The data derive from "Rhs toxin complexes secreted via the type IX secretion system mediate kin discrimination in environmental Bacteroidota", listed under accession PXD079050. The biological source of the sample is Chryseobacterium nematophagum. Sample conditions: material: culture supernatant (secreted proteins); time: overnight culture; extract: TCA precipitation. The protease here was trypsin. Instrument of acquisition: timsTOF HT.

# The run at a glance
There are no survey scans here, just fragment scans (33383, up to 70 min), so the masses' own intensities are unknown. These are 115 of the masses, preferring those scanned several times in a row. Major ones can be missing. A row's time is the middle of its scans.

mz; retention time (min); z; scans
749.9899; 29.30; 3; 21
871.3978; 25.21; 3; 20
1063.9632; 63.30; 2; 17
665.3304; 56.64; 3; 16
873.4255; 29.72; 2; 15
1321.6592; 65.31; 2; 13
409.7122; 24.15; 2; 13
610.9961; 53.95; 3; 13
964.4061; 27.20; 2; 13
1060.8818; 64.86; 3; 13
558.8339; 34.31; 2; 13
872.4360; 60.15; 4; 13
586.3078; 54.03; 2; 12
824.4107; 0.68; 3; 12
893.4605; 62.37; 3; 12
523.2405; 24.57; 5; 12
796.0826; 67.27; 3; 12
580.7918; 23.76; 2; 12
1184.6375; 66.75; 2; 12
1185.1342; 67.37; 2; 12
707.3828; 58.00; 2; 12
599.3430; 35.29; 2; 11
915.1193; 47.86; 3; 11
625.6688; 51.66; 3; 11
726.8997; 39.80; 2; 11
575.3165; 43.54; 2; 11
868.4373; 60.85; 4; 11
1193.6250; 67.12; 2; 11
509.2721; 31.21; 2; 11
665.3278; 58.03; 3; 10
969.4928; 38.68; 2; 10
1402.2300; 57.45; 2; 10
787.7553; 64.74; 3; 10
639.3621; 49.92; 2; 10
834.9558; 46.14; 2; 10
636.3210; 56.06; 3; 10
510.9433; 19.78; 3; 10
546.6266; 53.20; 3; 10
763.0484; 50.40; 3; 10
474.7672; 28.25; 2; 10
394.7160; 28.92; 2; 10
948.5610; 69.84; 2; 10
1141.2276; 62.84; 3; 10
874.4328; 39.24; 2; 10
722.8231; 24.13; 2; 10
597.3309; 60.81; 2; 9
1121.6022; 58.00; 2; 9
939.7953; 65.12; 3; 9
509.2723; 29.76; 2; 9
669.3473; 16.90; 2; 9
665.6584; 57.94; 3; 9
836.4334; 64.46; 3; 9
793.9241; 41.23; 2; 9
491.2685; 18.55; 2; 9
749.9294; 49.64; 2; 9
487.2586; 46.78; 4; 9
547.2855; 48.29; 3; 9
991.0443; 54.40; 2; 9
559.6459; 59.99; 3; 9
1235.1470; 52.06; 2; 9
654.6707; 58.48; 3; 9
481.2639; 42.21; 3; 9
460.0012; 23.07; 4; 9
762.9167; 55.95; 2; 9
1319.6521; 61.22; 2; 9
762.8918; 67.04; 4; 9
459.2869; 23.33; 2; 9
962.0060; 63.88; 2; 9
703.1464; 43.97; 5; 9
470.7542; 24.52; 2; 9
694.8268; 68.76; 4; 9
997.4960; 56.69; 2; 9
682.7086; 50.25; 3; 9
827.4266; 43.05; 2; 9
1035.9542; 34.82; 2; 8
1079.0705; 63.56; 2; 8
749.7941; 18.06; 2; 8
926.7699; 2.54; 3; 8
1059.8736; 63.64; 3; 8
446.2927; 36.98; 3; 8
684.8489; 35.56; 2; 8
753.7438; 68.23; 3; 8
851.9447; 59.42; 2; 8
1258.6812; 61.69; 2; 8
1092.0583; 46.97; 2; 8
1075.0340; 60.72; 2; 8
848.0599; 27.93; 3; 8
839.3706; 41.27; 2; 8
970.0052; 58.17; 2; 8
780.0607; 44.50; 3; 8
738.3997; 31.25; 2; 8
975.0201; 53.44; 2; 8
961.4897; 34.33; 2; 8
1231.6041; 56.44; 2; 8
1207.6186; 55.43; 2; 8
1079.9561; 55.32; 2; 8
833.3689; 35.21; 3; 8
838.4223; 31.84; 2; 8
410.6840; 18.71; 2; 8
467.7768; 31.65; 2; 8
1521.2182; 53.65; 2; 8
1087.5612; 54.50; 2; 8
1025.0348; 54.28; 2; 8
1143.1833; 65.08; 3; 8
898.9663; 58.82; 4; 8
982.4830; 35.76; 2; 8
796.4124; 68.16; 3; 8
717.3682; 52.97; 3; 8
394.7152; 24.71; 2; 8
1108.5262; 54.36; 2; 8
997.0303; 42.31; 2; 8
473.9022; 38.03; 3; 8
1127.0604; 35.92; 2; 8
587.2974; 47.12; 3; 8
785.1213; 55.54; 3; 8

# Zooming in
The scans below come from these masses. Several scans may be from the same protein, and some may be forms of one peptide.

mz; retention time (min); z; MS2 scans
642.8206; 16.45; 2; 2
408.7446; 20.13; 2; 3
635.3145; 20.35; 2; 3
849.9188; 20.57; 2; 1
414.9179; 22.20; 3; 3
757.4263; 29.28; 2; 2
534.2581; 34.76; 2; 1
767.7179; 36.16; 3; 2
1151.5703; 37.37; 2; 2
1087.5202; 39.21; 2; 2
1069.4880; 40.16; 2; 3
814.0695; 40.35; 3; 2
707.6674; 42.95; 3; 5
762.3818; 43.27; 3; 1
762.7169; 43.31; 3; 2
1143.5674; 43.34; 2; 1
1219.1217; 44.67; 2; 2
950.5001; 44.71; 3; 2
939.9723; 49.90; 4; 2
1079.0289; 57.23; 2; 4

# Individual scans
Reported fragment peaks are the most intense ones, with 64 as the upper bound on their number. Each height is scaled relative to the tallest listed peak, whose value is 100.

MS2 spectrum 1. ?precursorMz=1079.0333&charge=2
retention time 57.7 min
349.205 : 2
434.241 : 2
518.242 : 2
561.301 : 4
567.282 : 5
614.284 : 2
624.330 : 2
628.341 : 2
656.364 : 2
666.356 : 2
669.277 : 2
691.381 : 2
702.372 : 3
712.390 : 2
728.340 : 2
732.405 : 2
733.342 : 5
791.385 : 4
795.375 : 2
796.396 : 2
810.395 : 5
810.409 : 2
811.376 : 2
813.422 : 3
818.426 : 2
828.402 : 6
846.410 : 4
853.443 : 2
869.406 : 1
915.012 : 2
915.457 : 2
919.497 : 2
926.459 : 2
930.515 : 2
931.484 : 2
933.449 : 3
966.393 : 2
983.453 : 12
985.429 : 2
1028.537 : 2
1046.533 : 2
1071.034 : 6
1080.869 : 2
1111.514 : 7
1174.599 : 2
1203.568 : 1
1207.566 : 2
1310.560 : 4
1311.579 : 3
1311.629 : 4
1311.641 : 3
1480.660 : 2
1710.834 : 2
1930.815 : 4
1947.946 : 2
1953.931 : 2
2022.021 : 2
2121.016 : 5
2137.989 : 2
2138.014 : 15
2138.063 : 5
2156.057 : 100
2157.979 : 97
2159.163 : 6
Rank 1: TTVTDNTLSLQGMEVSMTTK
Assignment confidence: fairly confident
Lower-ranked matches: none in contention
Fragment ions:
ion	m/z
y9	983.45
y10	1111.51
b8-H2O	828.40
b7	733.34
y5	567.28
b8	846.41
y12	1311.63
b9	933.45
b11	1174.60
b10	1046.53
y6	666.36
a8	818.43
y3	349.21
b10-H2O	1028.54
y11-NH3	1207.57
b6-H2O	614.28
b5	518.24
b9-H2O	915.46
y16-NH3²⁺	869.41

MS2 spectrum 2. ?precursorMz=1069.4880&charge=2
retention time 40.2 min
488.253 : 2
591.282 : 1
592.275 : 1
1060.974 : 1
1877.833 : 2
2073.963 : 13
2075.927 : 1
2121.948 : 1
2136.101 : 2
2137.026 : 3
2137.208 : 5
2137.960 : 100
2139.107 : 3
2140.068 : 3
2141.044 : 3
Rank 1: M[Oxidation]IQVFDGEKGYFDQ[Deamidated]MGQK
Assignment confidence: doubtful
Lower-ranked matches: M[Oxidation]IQVFDGEKGYFDQMGQ[Deamidated]K - doubtful
The doubt is over which residue is modified.
Fragment ions (first sequence):
ion	m/z
precursor	2137.96
y16	1877.83
b4	488.25
y5	592.28
precursor-NH3²⁺	1060.97

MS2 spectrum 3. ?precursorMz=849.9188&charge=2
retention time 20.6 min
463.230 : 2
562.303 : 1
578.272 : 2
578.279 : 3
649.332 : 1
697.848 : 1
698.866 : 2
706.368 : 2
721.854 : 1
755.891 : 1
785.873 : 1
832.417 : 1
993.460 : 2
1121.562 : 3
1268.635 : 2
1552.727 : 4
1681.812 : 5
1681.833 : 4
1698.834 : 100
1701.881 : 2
Rank 1: MGNKFKSEQSVMGQK
Assignment confidence: confident
Lower-ranked matches: none in contention
Fragment ions:
ion	m/z
precursor	1698.83
b14	1552.73
y10	1121.56
b5	578.27
y9	993.46
y12²⁺	698.87
y11	1268.64
b6	706.37
y4	463.23
y5	562.30
y6	649.33
y13²⁺	755.89

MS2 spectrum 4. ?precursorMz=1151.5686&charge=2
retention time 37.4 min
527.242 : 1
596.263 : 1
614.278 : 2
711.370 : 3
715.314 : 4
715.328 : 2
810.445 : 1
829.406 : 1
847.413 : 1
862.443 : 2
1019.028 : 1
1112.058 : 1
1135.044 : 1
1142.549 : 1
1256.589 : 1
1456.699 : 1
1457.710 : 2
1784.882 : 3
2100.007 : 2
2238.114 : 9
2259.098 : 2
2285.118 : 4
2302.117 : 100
Rank 1: TTVTDNTLSLQ[Deamidated]GMEVSM[Oxidation]TTKK
Assignment confidence: fairly confident
Lower-ranked matches: none in contention
Fragment ions:
ion	m/z
precursor	2302.12
y6	711.37
y16	1784.88
y19	2100.01
y13+i	1457.71
b6-H2O	614.28
b7-H2O	715.33
y11	1256.59
y7	810.45
b8-NH3	829.41
precursor-H2O²⁺	1142.55
y13	1456.70

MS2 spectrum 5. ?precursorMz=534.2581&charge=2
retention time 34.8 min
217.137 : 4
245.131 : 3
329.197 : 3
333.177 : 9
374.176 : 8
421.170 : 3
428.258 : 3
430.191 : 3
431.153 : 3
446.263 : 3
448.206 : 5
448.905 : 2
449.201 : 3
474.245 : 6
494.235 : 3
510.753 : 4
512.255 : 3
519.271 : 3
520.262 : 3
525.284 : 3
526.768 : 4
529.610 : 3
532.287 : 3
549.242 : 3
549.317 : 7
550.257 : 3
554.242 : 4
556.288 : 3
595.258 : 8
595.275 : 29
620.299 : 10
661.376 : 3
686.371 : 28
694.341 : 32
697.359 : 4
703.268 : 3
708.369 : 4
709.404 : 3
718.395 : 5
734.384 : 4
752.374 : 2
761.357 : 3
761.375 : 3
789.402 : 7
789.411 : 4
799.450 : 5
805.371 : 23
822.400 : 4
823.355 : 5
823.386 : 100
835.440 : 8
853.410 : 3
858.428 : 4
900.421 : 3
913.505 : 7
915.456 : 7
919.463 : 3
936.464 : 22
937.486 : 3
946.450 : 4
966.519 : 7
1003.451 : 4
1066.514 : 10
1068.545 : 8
Rank 1: MIQ[Deamidated]VFDGEK
Assignment confidence: confident
Lower-ranked matches: none in contention
Fragment ions:
ion	m/z
y7	823.39
y6	694.34
y5	595.28
y7-H2O	805.37
y8	936.46
y3	333.18
b3	374.18
y4	448.21
a2	217.14
b2	245.13
y4-H2O	430.19

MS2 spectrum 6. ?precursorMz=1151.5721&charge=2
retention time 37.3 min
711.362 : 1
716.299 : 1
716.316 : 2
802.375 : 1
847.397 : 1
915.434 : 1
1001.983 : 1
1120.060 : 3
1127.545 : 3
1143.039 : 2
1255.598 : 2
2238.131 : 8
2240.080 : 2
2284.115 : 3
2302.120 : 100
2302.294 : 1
Rank 1: TTVTDNTLSLQGMEVSM[Oxidation]TTKK with an M+1 precursor
Assignment confidence: tentative
Lower-ranked matches: TTVTDN[Deamidated]TLSLQGMEVSM[Oxidation]TTKK - doubtful
Deamidation and a 13C precursor both add about 1 Da.
Fragment ions (first sequence):
ion	m/z
y10	1127.55
b7-NH3	716.32
y11	1255.60
y6	711.36
b9-H2O	915.43

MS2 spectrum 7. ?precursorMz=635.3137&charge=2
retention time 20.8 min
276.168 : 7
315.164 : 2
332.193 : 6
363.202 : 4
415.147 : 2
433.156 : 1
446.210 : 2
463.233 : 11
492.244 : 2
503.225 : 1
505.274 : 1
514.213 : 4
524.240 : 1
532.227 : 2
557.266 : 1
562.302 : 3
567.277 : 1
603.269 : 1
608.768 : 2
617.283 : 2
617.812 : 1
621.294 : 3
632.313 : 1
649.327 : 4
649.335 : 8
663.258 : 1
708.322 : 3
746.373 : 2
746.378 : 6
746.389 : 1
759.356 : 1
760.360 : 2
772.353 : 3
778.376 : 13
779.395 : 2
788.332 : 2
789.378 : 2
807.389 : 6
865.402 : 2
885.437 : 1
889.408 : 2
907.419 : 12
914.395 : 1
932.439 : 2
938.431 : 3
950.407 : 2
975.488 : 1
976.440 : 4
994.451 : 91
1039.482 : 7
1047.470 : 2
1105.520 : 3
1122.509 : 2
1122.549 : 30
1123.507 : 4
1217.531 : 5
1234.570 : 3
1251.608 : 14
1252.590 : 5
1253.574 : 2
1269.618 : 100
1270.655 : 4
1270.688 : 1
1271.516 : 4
Compared with scan 3, the neutral mass is about 429.21 Da lighter. Shared peaks include that scan's y4, y5 and y6. Moved by the same mass: scan 3's b14 to 1123.51 (b10 here).
Rank 1: FKSEQ[Deamidated]SVMGQK
Assignment confidence: confident
Lower-ranked matches: none in contention
Fragment ions:
ion	m/z
precursor	1269.62
y9	994.45
y10	1122.55
y7	778.38
y8	907.42
y4	463.23
y6	649.34
b2	276.17
y3	332.19
b7	807.39
b3	363.20
y9-H2O	976.44
b10	1123.51
b5	621.29
y5	562.30
b8	938.43
b6	708.32
y8-H2O	889.41
b7-H2O	789.38
y4-NH3	446.21
y7-H2O	760.36
b4	492.24
a7	779.40
y3-NH3	315.16
internal-SEQ[Deamidated]S	433.16
y6-NH3	632.31

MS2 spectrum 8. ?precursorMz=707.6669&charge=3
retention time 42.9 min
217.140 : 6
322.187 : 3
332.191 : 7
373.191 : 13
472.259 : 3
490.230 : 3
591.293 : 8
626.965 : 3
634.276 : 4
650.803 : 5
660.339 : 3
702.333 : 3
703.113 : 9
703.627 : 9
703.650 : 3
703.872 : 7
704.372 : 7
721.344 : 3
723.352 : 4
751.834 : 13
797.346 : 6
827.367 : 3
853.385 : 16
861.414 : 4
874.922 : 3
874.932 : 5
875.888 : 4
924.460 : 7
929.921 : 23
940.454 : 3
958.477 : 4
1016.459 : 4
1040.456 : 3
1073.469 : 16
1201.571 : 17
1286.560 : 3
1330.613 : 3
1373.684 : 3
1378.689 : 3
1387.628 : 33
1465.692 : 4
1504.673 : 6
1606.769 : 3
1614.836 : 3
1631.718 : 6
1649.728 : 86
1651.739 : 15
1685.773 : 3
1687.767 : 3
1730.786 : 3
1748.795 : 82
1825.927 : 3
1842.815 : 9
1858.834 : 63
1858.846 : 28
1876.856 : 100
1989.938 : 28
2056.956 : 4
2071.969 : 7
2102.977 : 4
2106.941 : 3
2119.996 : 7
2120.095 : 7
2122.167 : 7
Rank 1: MIQVFDGEKGYFDQMGQK
Assignment confidence: confident
Lower-ranked matches: none in contention
Fragment ions:
ion	m/z
y16	1876.86
y14	1649.73
y15	1748.80
y12	1387.63
y17	1989.94
y16-H2O	1858.85
y16-H2O²⁺	929.92
y10	1201.57
y9	1073.47
y7	853.39
y13²⁺	751.83
b3	373.19
y5	591.29
y3	332.19
y14-H2O	1631.72
y8	1016.46
b4	472.26
y15-H2O	1730.79
internal-QVFD	490.23
y11	1330.61

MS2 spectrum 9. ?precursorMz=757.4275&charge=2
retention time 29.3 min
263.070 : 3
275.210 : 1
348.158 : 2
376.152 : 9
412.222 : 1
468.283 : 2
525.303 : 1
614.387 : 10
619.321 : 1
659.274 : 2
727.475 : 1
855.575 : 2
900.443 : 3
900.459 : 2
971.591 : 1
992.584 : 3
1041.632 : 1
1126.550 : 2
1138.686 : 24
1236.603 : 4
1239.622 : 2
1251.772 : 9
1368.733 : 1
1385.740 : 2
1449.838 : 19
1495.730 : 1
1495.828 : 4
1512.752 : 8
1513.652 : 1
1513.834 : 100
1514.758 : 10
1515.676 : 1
Rank 1: M[Oxidation]DIPADKIPELKK
Assignment confidence: confident
Lower-ranked matches: none in contention
Fragment ions:
ion	m/z
precursor	1513.83
y10	1138.69
y5	614.39
y11	1251.77
b3	376.15
b2	263.07
b8	900.44
y7	855.58
internal-KIPE	468.28
b11	1239.62
a3	348.16
b6	659.27
b10	1126.55
y2	275.21
internal-PADK	412.22
internal-PADKI	525.30
y6	727.48
y9	1041.63

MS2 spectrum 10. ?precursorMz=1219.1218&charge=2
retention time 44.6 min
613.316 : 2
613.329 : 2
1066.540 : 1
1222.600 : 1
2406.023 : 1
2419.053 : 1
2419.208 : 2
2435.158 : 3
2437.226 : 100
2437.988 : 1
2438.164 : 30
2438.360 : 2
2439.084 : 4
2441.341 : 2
Rank 1: none found

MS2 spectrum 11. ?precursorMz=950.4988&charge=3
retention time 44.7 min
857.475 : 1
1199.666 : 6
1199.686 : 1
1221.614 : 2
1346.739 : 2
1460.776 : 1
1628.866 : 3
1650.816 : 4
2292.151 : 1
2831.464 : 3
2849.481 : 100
Rank 1: KSQTIDALSYNPANFPTVNVEKIDGK
Assignment confidence: tentative
Lower-ranked matches: none in contention
Fragment ions:
ion	m/z
precursor	2849.48
y11	1199.67
b15	1650.82
y15	1628.87
b11	1221.61
y12	1346.74
y13	1460.78
b8	857.48
y21	2292.15

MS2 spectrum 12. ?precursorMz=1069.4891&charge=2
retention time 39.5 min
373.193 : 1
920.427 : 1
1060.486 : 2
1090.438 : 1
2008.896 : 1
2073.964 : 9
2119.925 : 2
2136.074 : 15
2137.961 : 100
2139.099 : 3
Rank 1: MIQVFDGEKGYFDQ[Deamidated]M[Oxidation]GQK
Assignment confidence: doubtful
Lower-ranked matches: MIQVFDGEKGYFDQM[Oxidation]GQ[Deamidated]K - doubtful; MIQVFDGEKGYFDQM[Oxidation]GQK with an M+1 precursor - doubtful
Fragment ions (first sequence):
ion	m/z
precursor	2137.96
precursor-H2O²⁺	1060.49
b3	373.19
y9	1090.44
b8	920.43

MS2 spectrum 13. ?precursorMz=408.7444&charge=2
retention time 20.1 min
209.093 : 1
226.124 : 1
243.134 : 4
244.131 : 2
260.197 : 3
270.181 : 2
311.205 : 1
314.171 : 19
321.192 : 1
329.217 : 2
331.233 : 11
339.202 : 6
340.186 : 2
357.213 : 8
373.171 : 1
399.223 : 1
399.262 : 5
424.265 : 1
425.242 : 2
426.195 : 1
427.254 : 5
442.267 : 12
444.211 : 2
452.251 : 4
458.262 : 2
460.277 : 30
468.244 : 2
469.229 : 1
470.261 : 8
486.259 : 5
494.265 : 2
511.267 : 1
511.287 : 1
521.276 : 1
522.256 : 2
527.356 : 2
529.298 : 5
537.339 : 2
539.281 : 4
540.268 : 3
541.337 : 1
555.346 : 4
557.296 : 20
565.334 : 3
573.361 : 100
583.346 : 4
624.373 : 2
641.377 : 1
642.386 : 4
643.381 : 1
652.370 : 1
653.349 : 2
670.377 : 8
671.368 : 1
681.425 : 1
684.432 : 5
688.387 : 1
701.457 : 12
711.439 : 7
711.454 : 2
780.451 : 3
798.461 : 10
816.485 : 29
Rank 1: DKLEAIK
Assignment confidence: confident
Lower-ranked matches: none in contention
Fragment ions:
ion	m/z
y5	573.36
y4	460.28
precursor	816.49
b5	557.30
internal-LEA	314.17
y4-H2O	442.27
y6	701.46
y3	331.23
b6	670.38
b3	357.21
b3-H2O	339.20
internal-LEAI	427.25
y6-NH3	684.43
b4	486.26
a5	529.30
a6	642.39
b5-H2O	539.28
y5-H2O	555.35
internal-LE	243.13
y2	260.20
b5-NH3	540.27
b3-NH3	340.19
b2	244.13
a3	329.22
b4-H2O	468.24
a4	458.26
b6-NH3	653.35
b6-H2O	652.37
b4-NH3	469.23

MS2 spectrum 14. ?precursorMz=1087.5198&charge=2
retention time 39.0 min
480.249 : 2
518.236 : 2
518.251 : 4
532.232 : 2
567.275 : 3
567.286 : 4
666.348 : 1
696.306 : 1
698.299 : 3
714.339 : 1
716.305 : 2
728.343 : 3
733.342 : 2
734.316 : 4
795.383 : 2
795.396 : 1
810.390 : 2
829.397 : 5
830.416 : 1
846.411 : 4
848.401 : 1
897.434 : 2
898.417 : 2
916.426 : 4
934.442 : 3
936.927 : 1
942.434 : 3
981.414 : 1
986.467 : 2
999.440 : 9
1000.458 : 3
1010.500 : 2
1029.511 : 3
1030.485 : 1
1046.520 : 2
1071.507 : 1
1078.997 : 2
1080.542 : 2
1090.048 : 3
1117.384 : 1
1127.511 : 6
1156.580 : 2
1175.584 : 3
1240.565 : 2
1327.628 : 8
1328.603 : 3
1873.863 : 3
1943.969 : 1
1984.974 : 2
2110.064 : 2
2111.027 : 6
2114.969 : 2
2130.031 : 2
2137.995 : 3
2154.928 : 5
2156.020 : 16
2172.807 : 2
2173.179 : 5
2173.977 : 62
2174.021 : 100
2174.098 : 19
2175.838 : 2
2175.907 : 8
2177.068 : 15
Relative to scan 1, this peptide measures about 16.97 Da heavier. The peaks in common include scan 1's b5, y5 and y6.
Rank 1: TTVTDN[Deamidated]TLSLQGM[Oxidation]EVSMTTK
Assignment confidence: fairly confident
Lower-ranked matches: none in contention
Fragment ions:
ion	m/z
precursor	2174.02
y9	999.44
y12	1327.63
y10	1127.51
b8-H2O	829.40
y5	567.29
b9-H2O	916.43
b7	734.32
b5	518.25
y8	942.43
b10-H2O	1029.51
b11	1175.58
b9	934.44
b7-H2O	716.31
precursor-NH3²⁺	1079.00
y18²⁺	986.47
y4	480.25
y7	795.40
y6	666.35
b10-NH3	1030.49
y17²⁺	936.93

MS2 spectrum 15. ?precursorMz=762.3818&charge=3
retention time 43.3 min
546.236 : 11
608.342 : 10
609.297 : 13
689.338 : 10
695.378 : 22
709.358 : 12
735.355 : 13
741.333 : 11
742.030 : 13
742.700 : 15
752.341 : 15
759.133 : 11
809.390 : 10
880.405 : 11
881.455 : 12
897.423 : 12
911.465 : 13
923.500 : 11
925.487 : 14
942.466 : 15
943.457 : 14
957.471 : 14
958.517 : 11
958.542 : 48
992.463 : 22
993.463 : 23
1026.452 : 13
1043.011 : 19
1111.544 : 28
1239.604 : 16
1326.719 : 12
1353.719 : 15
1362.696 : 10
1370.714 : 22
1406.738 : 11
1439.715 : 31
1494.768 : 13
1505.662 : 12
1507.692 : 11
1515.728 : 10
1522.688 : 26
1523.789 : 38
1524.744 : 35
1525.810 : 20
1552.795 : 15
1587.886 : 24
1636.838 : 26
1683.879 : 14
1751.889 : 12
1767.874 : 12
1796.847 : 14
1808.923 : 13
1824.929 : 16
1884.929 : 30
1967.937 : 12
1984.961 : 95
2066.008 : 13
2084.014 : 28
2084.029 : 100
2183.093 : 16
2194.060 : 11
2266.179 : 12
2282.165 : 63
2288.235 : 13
Compared with scan 1, this peptide measures about 128.07 Da heavier. Shifted by that mass: scan 1's y9 to 1111.54 (y10 here), y10 to 1239.60 (y11 here), y12 to 1439.72 (y13 here).
Rank 1: TTVTDNTLSLQGMEVSMTTKK
Assignment confidence: fairly confident
Lower-ranked matches: none in contention
Fragment ions:
ion	m/z
y13	1439.72
y10	1111.54
y15-NH3	1636.84
y6	695.38
y11	1239.60
y14	1552.80
y19-NH3	2066.01
y16	1767.87
y8	923.50
y5	608.34

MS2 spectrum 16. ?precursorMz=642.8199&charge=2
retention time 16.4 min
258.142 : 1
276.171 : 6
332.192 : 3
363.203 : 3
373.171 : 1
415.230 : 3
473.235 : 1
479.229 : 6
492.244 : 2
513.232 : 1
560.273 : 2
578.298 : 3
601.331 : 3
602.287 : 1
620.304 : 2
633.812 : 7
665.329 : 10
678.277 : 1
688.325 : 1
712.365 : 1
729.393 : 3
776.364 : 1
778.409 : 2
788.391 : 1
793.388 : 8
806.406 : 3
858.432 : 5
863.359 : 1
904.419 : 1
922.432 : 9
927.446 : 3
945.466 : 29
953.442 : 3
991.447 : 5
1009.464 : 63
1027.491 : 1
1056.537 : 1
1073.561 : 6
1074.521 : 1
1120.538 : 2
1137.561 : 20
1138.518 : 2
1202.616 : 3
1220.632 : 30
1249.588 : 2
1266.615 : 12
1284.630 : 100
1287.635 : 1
Compared with scan 7, this peptide measures about 15.01 Da heavier. The peaks in common include scan 7's b2, b3, b4 and y3. Shifted by that mass: scan 7's b8 to 953.44, b10 to 1138.52, y7 to 793.39, y8 to 922.43, y9 to 1009.46.
Rank 1: FKSEQSVM[Oxidation]GQK
Assignment confidence: confident
Lower-ranked matches: none in contention
Fragment ions:
ion	m/z
precursor	1284.63
y9	1009.46
y9-CH4SO	945.47
y10	1137.56
y6	665.33
y8	922.43
y7	793.39
precursor-H2O²⁺	633.81
y10-CH4SO	1073.56
y4	479.23
b2	276.17
y9-H2O	991.45
y8-CH4SO	858.43
b3	363.20
y3	332.19
y7-CH4SO	729.39
y4-CH4SO	415.23
b7	806.41
y6-CH4SO	601.33
y5	578.30
b8	953.44
b10	1138.52
b5	620.30
y10-NH3	1120.54
a7	778.41
y10-H2O²⁺	560.27
b4	492.24
y7-NH3	776.36
y2-NH3	258.14
y8-H2O	904.42
b10-CH4SO	1074.52
b7-H2O	788.39
internal-KSEQ	473.24

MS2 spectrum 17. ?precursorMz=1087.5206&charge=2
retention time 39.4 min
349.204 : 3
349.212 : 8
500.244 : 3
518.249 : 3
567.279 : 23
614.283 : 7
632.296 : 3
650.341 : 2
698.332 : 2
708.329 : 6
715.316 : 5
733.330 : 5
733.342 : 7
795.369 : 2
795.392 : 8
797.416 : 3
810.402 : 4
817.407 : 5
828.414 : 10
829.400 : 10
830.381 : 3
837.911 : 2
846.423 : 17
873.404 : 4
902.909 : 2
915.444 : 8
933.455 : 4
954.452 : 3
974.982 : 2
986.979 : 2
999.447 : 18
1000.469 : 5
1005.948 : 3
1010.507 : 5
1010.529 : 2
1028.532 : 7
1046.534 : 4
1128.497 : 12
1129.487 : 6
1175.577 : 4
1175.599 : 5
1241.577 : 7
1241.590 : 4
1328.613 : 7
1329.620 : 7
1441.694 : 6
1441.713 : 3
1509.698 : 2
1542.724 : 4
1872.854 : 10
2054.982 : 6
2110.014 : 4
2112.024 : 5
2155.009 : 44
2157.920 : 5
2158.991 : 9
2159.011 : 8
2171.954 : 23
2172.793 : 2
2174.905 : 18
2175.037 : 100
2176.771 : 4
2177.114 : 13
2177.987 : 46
The same precursor as scan 14 and at about the same time. A modification may sit on another residue here, which would move the fragments between the two sites. Recurring here: scan 14's b5, b11, y5, y7 and y9.
Rank 1: TTVTDNTLSLQ[Deamidated]GM[Oxidation]EVSMTTK
Assignment confidence: confident
Lower-ranked matches: none in contention
Fragment ions:
ion	m/z
y5	567.28
y9	999.45
b8	846.42
y10	1128.50
b8-NH3	829.40
b8-H2O	828.41
y17	1872.85
y3	349.21
y7	795.39
b9-H2O	915.44
y11	1241.58
y12+i	1329.62
b6-H2O	614.28
b10-H2O	1028.53
y12	1328.61
b7	733.34
y19-H2O	2054.98
y13	1441.69
b7-H2O	715.32
y14	1542.72
b10	1046.53
b9	933.46
b11	1175.58
b5-H2O	500.24
b6	632.30
b5	518.25

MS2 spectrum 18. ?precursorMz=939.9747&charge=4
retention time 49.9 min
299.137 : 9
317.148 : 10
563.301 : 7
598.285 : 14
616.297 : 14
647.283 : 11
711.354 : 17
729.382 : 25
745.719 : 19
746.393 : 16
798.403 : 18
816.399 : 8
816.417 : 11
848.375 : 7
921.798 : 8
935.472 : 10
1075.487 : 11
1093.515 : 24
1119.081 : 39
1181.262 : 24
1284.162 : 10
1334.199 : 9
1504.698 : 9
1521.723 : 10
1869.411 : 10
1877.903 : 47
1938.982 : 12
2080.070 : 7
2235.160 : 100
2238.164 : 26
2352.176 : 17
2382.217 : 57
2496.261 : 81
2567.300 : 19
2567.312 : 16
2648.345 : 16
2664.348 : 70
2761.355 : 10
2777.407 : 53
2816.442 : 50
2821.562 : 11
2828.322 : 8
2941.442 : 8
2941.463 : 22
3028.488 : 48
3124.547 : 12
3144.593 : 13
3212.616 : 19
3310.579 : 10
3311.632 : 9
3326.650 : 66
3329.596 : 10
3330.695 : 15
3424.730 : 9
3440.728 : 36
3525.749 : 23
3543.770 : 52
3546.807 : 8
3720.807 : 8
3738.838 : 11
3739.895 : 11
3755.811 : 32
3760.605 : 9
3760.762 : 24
Rank 1: SQTIDALSYNPANFPTVNVEKIDGKDYNVLTSDK
Assignment confidence: fairly confident
Lower-ranked matches: none in contention
Fragment ions:
ion	m/z
y20	2235.16
y22	2496.26
y24	2664.35
y21	2382.22
y27	3028.49
y31	3440.73
b7	729.38
y32³⁺	1181.26
b10	1093.52
y26	2941.46
y23	2567.30
y29	3212.62
y20³⁺	745.72
b6	616.30
b6-H2O	598.29
y28-NH3	3124.55
b8	816.42
y23²⁺	1284.16
y30-NH3	3310.58
y25-NH3	2761.36
b3	317.15
precursor-H2O⁴⁺	935.47
b14-H2O	1504.70
b3-H2O	299.14
y5	563.30

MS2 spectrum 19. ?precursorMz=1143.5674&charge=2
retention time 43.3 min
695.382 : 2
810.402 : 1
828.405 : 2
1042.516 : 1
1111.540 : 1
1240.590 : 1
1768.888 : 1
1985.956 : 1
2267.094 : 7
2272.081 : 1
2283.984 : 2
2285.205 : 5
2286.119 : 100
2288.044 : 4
Compared with scan 15, this peptide measures about 1.00 Da heavier. The peaks in common include scan 15's y6 and y10. Moved by the same mass: that scan's y11 to 1240.59, y16 to 1768.89.
Rank 1: TTVTDNTLSLQ[Deamidated]GMEVSMTTKK
Assignment confidence: fairly confident
Lower-ranked matches: none in contention
Fragment ions:
ion	m/z
precursor	2286.12
y6	695.38
b8-H2O	828.41
y10	1111.54
y19²⁺	1042.52
y16	1768.89
y11	1240.59

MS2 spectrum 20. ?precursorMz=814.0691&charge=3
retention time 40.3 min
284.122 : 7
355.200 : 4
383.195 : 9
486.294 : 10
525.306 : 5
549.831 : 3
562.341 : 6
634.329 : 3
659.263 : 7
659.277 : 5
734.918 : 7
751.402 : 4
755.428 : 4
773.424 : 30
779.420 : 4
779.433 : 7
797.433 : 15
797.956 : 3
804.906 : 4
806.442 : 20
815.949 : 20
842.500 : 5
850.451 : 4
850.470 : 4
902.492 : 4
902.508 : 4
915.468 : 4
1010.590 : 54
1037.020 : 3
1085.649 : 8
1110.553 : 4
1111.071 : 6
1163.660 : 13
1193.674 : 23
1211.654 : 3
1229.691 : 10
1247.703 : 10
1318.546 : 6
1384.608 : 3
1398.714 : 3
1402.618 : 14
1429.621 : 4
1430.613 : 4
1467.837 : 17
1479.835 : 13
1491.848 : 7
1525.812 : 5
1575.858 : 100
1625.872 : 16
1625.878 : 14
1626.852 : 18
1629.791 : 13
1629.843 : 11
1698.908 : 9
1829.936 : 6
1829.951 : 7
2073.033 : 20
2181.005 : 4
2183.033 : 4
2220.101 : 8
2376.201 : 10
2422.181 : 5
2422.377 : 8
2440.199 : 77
Rank 1: GYFDQMGQKM[Oxidation]DIPADKIPELK
Assignment confidence: fairly confident
Lower-ranked matches: GYFDQM[Oxidation]GQKMDIPADKIPELK - doubtful
The doubt is over which residue is modified.
Fragment ions (first sequence):
ion	m/z
precursor	2440.20
y9	1010.59
y18	2073.03
a12	1402.62
y4	486.29
y15	1698.91
y19	2220.10
b11²⁺	659.26
y16	1829.95
y10²⁺	562.34
y7	842.50
b12	1430.61
y19²⁺	1110.55
y16²⁺	915.47
b19	2181.01
y18²⁺	1037.02

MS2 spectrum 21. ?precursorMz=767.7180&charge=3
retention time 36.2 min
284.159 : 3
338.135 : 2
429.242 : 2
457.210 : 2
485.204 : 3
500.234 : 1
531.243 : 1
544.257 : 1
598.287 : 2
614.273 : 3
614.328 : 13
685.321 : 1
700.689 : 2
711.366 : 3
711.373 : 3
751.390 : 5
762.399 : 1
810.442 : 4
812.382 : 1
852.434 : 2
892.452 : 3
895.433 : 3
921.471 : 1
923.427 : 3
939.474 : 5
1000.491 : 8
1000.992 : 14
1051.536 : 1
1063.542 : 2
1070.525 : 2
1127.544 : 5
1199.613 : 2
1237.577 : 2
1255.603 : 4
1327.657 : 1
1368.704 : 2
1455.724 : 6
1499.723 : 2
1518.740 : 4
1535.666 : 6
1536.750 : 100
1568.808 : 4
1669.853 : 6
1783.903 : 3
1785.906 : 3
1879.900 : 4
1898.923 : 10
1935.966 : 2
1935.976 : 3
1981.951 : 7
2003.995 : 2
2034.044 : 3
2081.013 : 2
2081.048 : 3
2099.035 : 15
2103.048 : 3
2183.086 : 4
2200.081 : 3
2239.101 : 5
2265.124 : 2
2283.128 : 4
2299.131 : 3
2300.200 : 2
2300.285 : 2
Against scan 4, this peptide measures about 0.99 Da lighter. Recurring here: that scan's y6 and y7. Moved by the same mass: that scan's y11 to 1255.60, y13 to 1455.72, y16 to 1783.90, y19 to 2099.04.
Rank 1: TTVTDNTLSLQGMEVSM[Oxidation]TTKK
Assignment confidence: confident
Lower-ranked matches: none in contention
Fragment ions:
ion	m/z
y19	2099.04
y18²⁺+i	1000.99
y17	1898.92
y18²⁺	1000.49
y18-H2O	1981.95
y13	1455.72
y15	1669.85
y10	1127.54
y14	1568.81
y11	1255.60
y7	810.44
y18-CH4SO	1935.98
y6	711.37
y16	1783.90
y16²⁺	892.45
b3-H2O	284.16
y20	2200.08
y19-H2O	2081.01
y10-CH4SO	1063.54
y9	1070.53
y8-H2O	921.47
b5-H2O	500.23

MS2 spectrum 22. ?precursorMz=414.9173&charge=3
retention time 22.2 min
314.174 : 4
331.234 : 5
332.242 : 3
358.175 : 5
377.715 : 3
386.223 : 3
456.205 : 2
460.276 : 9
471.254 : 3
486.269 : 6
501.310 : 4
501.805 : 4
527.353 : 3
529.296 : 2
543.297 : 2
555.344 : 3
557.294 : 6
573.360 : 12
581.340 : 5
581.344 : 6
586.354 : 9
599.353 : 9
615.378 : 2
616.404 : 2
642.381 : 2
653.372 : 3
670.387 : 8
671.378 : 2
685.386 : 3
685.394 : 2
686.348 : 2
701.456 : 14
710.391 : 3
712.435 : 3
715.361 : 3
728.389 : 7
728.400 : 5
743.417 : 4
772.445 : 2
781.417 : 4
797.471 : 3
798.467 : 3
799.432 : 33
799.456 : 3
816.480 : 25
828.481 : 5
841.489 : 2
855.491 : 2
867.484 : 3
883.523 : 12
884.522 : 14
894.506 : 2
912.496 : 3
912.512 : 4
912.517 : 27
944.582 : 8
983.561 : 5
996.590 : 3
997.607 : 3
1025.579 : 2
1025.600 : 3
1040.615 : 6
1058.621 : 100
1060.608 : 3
Against scan 13, this peptide measures about 426.26 Da heavier. Recurring here: scan 13's y3, y4, y5 and y6. Shifted by that mass: scan 13's b2 to 670.39 (b7 here), b4 to 912.52 (b9 here), b5 to 983.56 (b10 here).
Rank 1: ALGGKDKLEAIK
Assignment confidence: confident
Lower-ranked matches: none in contention
Fragment ions:
ion	m/z
y10	1058.62
b9	912.52
y7	816.48
y6	701.46
a9	884.52
y5	573.36
y4	460.28
y11²⁺	586.35
y8	944.58
b7	670.39
y10-H2O	1040.62
y3	331.23
b10	983.56
y9²⁺	501.31
y7-H2O	798.47
y5-H2O	555.34
y7-NH3	799.46
b9-H2O	894.51

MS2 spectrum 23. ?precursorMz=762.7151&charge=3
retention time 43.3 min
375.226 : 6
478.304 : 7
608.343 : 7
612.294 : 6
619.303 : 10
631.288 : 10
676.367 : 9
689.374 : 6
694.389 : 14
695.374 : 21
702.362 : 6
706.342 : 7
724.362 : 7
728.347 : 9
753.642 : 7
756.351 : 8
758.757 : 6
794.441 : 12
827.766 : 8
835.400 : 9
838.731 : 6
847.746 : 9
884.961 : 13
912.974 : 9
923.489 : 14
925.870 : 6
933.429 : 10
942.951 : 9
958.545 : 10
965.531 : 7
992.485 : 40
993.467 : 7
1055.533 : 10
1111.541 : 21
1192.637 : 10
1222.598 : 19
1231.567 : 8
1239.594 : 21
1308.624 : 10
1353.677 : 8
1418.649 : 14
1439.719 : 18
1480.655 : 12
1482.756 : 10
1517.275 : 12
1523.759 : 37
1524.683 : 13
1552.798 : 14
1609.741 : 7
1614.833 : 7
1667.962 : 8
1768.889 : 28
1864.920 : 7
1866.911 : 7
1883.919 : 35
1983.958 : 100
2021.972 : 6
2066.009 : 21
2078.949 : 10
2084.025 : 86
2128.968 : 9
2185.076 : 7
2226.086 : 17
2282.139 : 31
Rank 1: TTVTDNTLSLQGMEVSMTTKK with an M+1 precursor
Assignment confidence: leaning
Lower-ranked matches: TTVTDN[Deamidated]TLSLQGMEVSMTTKK - doubtful
Deamidation and a 13C precursor both add about 1 Da.
Fragment ions (first sequence):
ion	m/z
y18	1983.96
y18²⁺	992.49
y11	1239.59
y19-NH3	2066.01
y6	695.37
y10	1111.54
y13	1439.72
y14	1552.80
y8	923.49
y7	794.44
y17-H2O	1864.92
y5	608.34

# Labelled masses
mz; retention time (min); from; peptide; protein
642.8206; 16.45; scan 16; FKSEQSVM[Oxidation]GQK; Outer membrane lipoprotein carrier protein LolA (A0A3M7LCP9)
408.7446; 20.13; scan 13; DKLEAIK; Outer membrane lipoprotein carrier protein LolA (A0A3M7LCP9)
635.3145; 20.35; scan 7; FKSEQ[Deamidated]SVMGQK; Outer membrane lipoprotein carrier protein LolA (A0A3M7LCP9)
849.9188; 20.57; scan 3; MGNKFKSEQSVMGQK; Outer membrane lipoprotein carrier protein LolA (A0A3M7LCP9)
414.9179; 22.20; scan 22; ALGGKDKLEAIK; Outer membrane lipoprotein carrier protein LolA (A0A3M7LCP9)
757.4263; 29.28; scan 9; M[Oxidation]DIPADKIPELKK; Outer membrane lipoprotein carrier protein LolA (A0A3M7LCP9)
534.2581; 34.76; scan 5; MIQ[Deamidated]VFDGEK; Outer membrane lipoprotein carrier protein LolA (A0A3M7LCP9)
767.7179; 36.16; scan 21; TTVTDNTLSLQGMEVSM[Oxidation]TTKK; Outer membrane lipoprotein carrier protein LolA (A0A3M7LCP9)
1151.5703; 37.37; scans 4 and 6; TTVTDNTLSLQ[Deamidated]GMEVSM[Oxidation]TTKK; Outer membrane lipoprotein carrier protein LolA (A0A3M7LCP9)
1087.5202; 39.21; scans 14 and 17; TTVTDNTLSLQ[Deamidated]GM[Oxidation]EVSMTTK; Outer membrane lipoprotein carrier protein LolA (A0A3M7LCP9)
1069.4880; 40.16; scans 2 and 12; M[Oxidation]IQVFDGEKGYFDQ[Deamidated]MGQK (only a guess); Outer membrane lipoprotein carrier protein LolA (A0A3M7LCP9), if the peptide is right
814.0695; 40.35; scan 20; GYFDQMGQKM[Oxidation]DIPADKIPELK (site uncertain); Outer membrane lipoprotein carrier protein LolA (A0A3M7LCP9)
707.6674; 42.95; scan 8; MIQVFDGEKGYFDQMGQK; Outer membrane lipoprotein carrier protein LolA (A0A3M7LCP9)
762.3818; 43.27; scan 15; TTVTDNTLSLQGMEVSMTTKK; Outer membrane lipoprotein carrier protein LolA (A0A3M7LCP9)
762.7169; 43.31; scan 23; TTVTDNTLSLQGMEVSMTTKK with an M+1 precursor (uncertain); Outer membrane lipoprotein carrier protein LolA (A0A3M7LCP9), if the peptide is right
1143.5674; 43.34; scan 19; TTVTDNTLSLQ[Deamidated]GMEVSMTTKK; Outer membrane lipoprotein carrier protein LolA (A0A3M7LCP9)
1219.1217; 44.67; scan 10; no label; -
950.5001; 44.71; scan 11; KSQTIDALSYNPANFPTVNVEKIDGK (uncertain); Outer membrane lipoprotein carrier protein LolA (A0A3M7LCP9), if the peptide is right
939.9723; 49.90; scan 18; SQTIDALSYNPANFPTVNVEKIDGKDYNVLTSDK; Outer membrane lipoprotein carrier protein LolA (A0A3M7LCP9)
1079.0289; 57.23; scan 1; TTVTDNTLSLQGMEVSMTTK; Outer membrane lipoprotein carrier protein LolA (A0A3M7LCP9)

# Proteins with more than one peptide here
- Scans 1, 3, 4, 5, 7, 8, 9, 13, 14, 15, 16, 17, 18, 19, 20, 21 and 22: 11 peptides of Outer membrane lipoprotein carrier protein LolA (D1632_06185, A0A3M7LCP9). These scans cover residues 48-160 of its 227 residues. Scans 2, 6, 11, 12 and 23 may belong here too.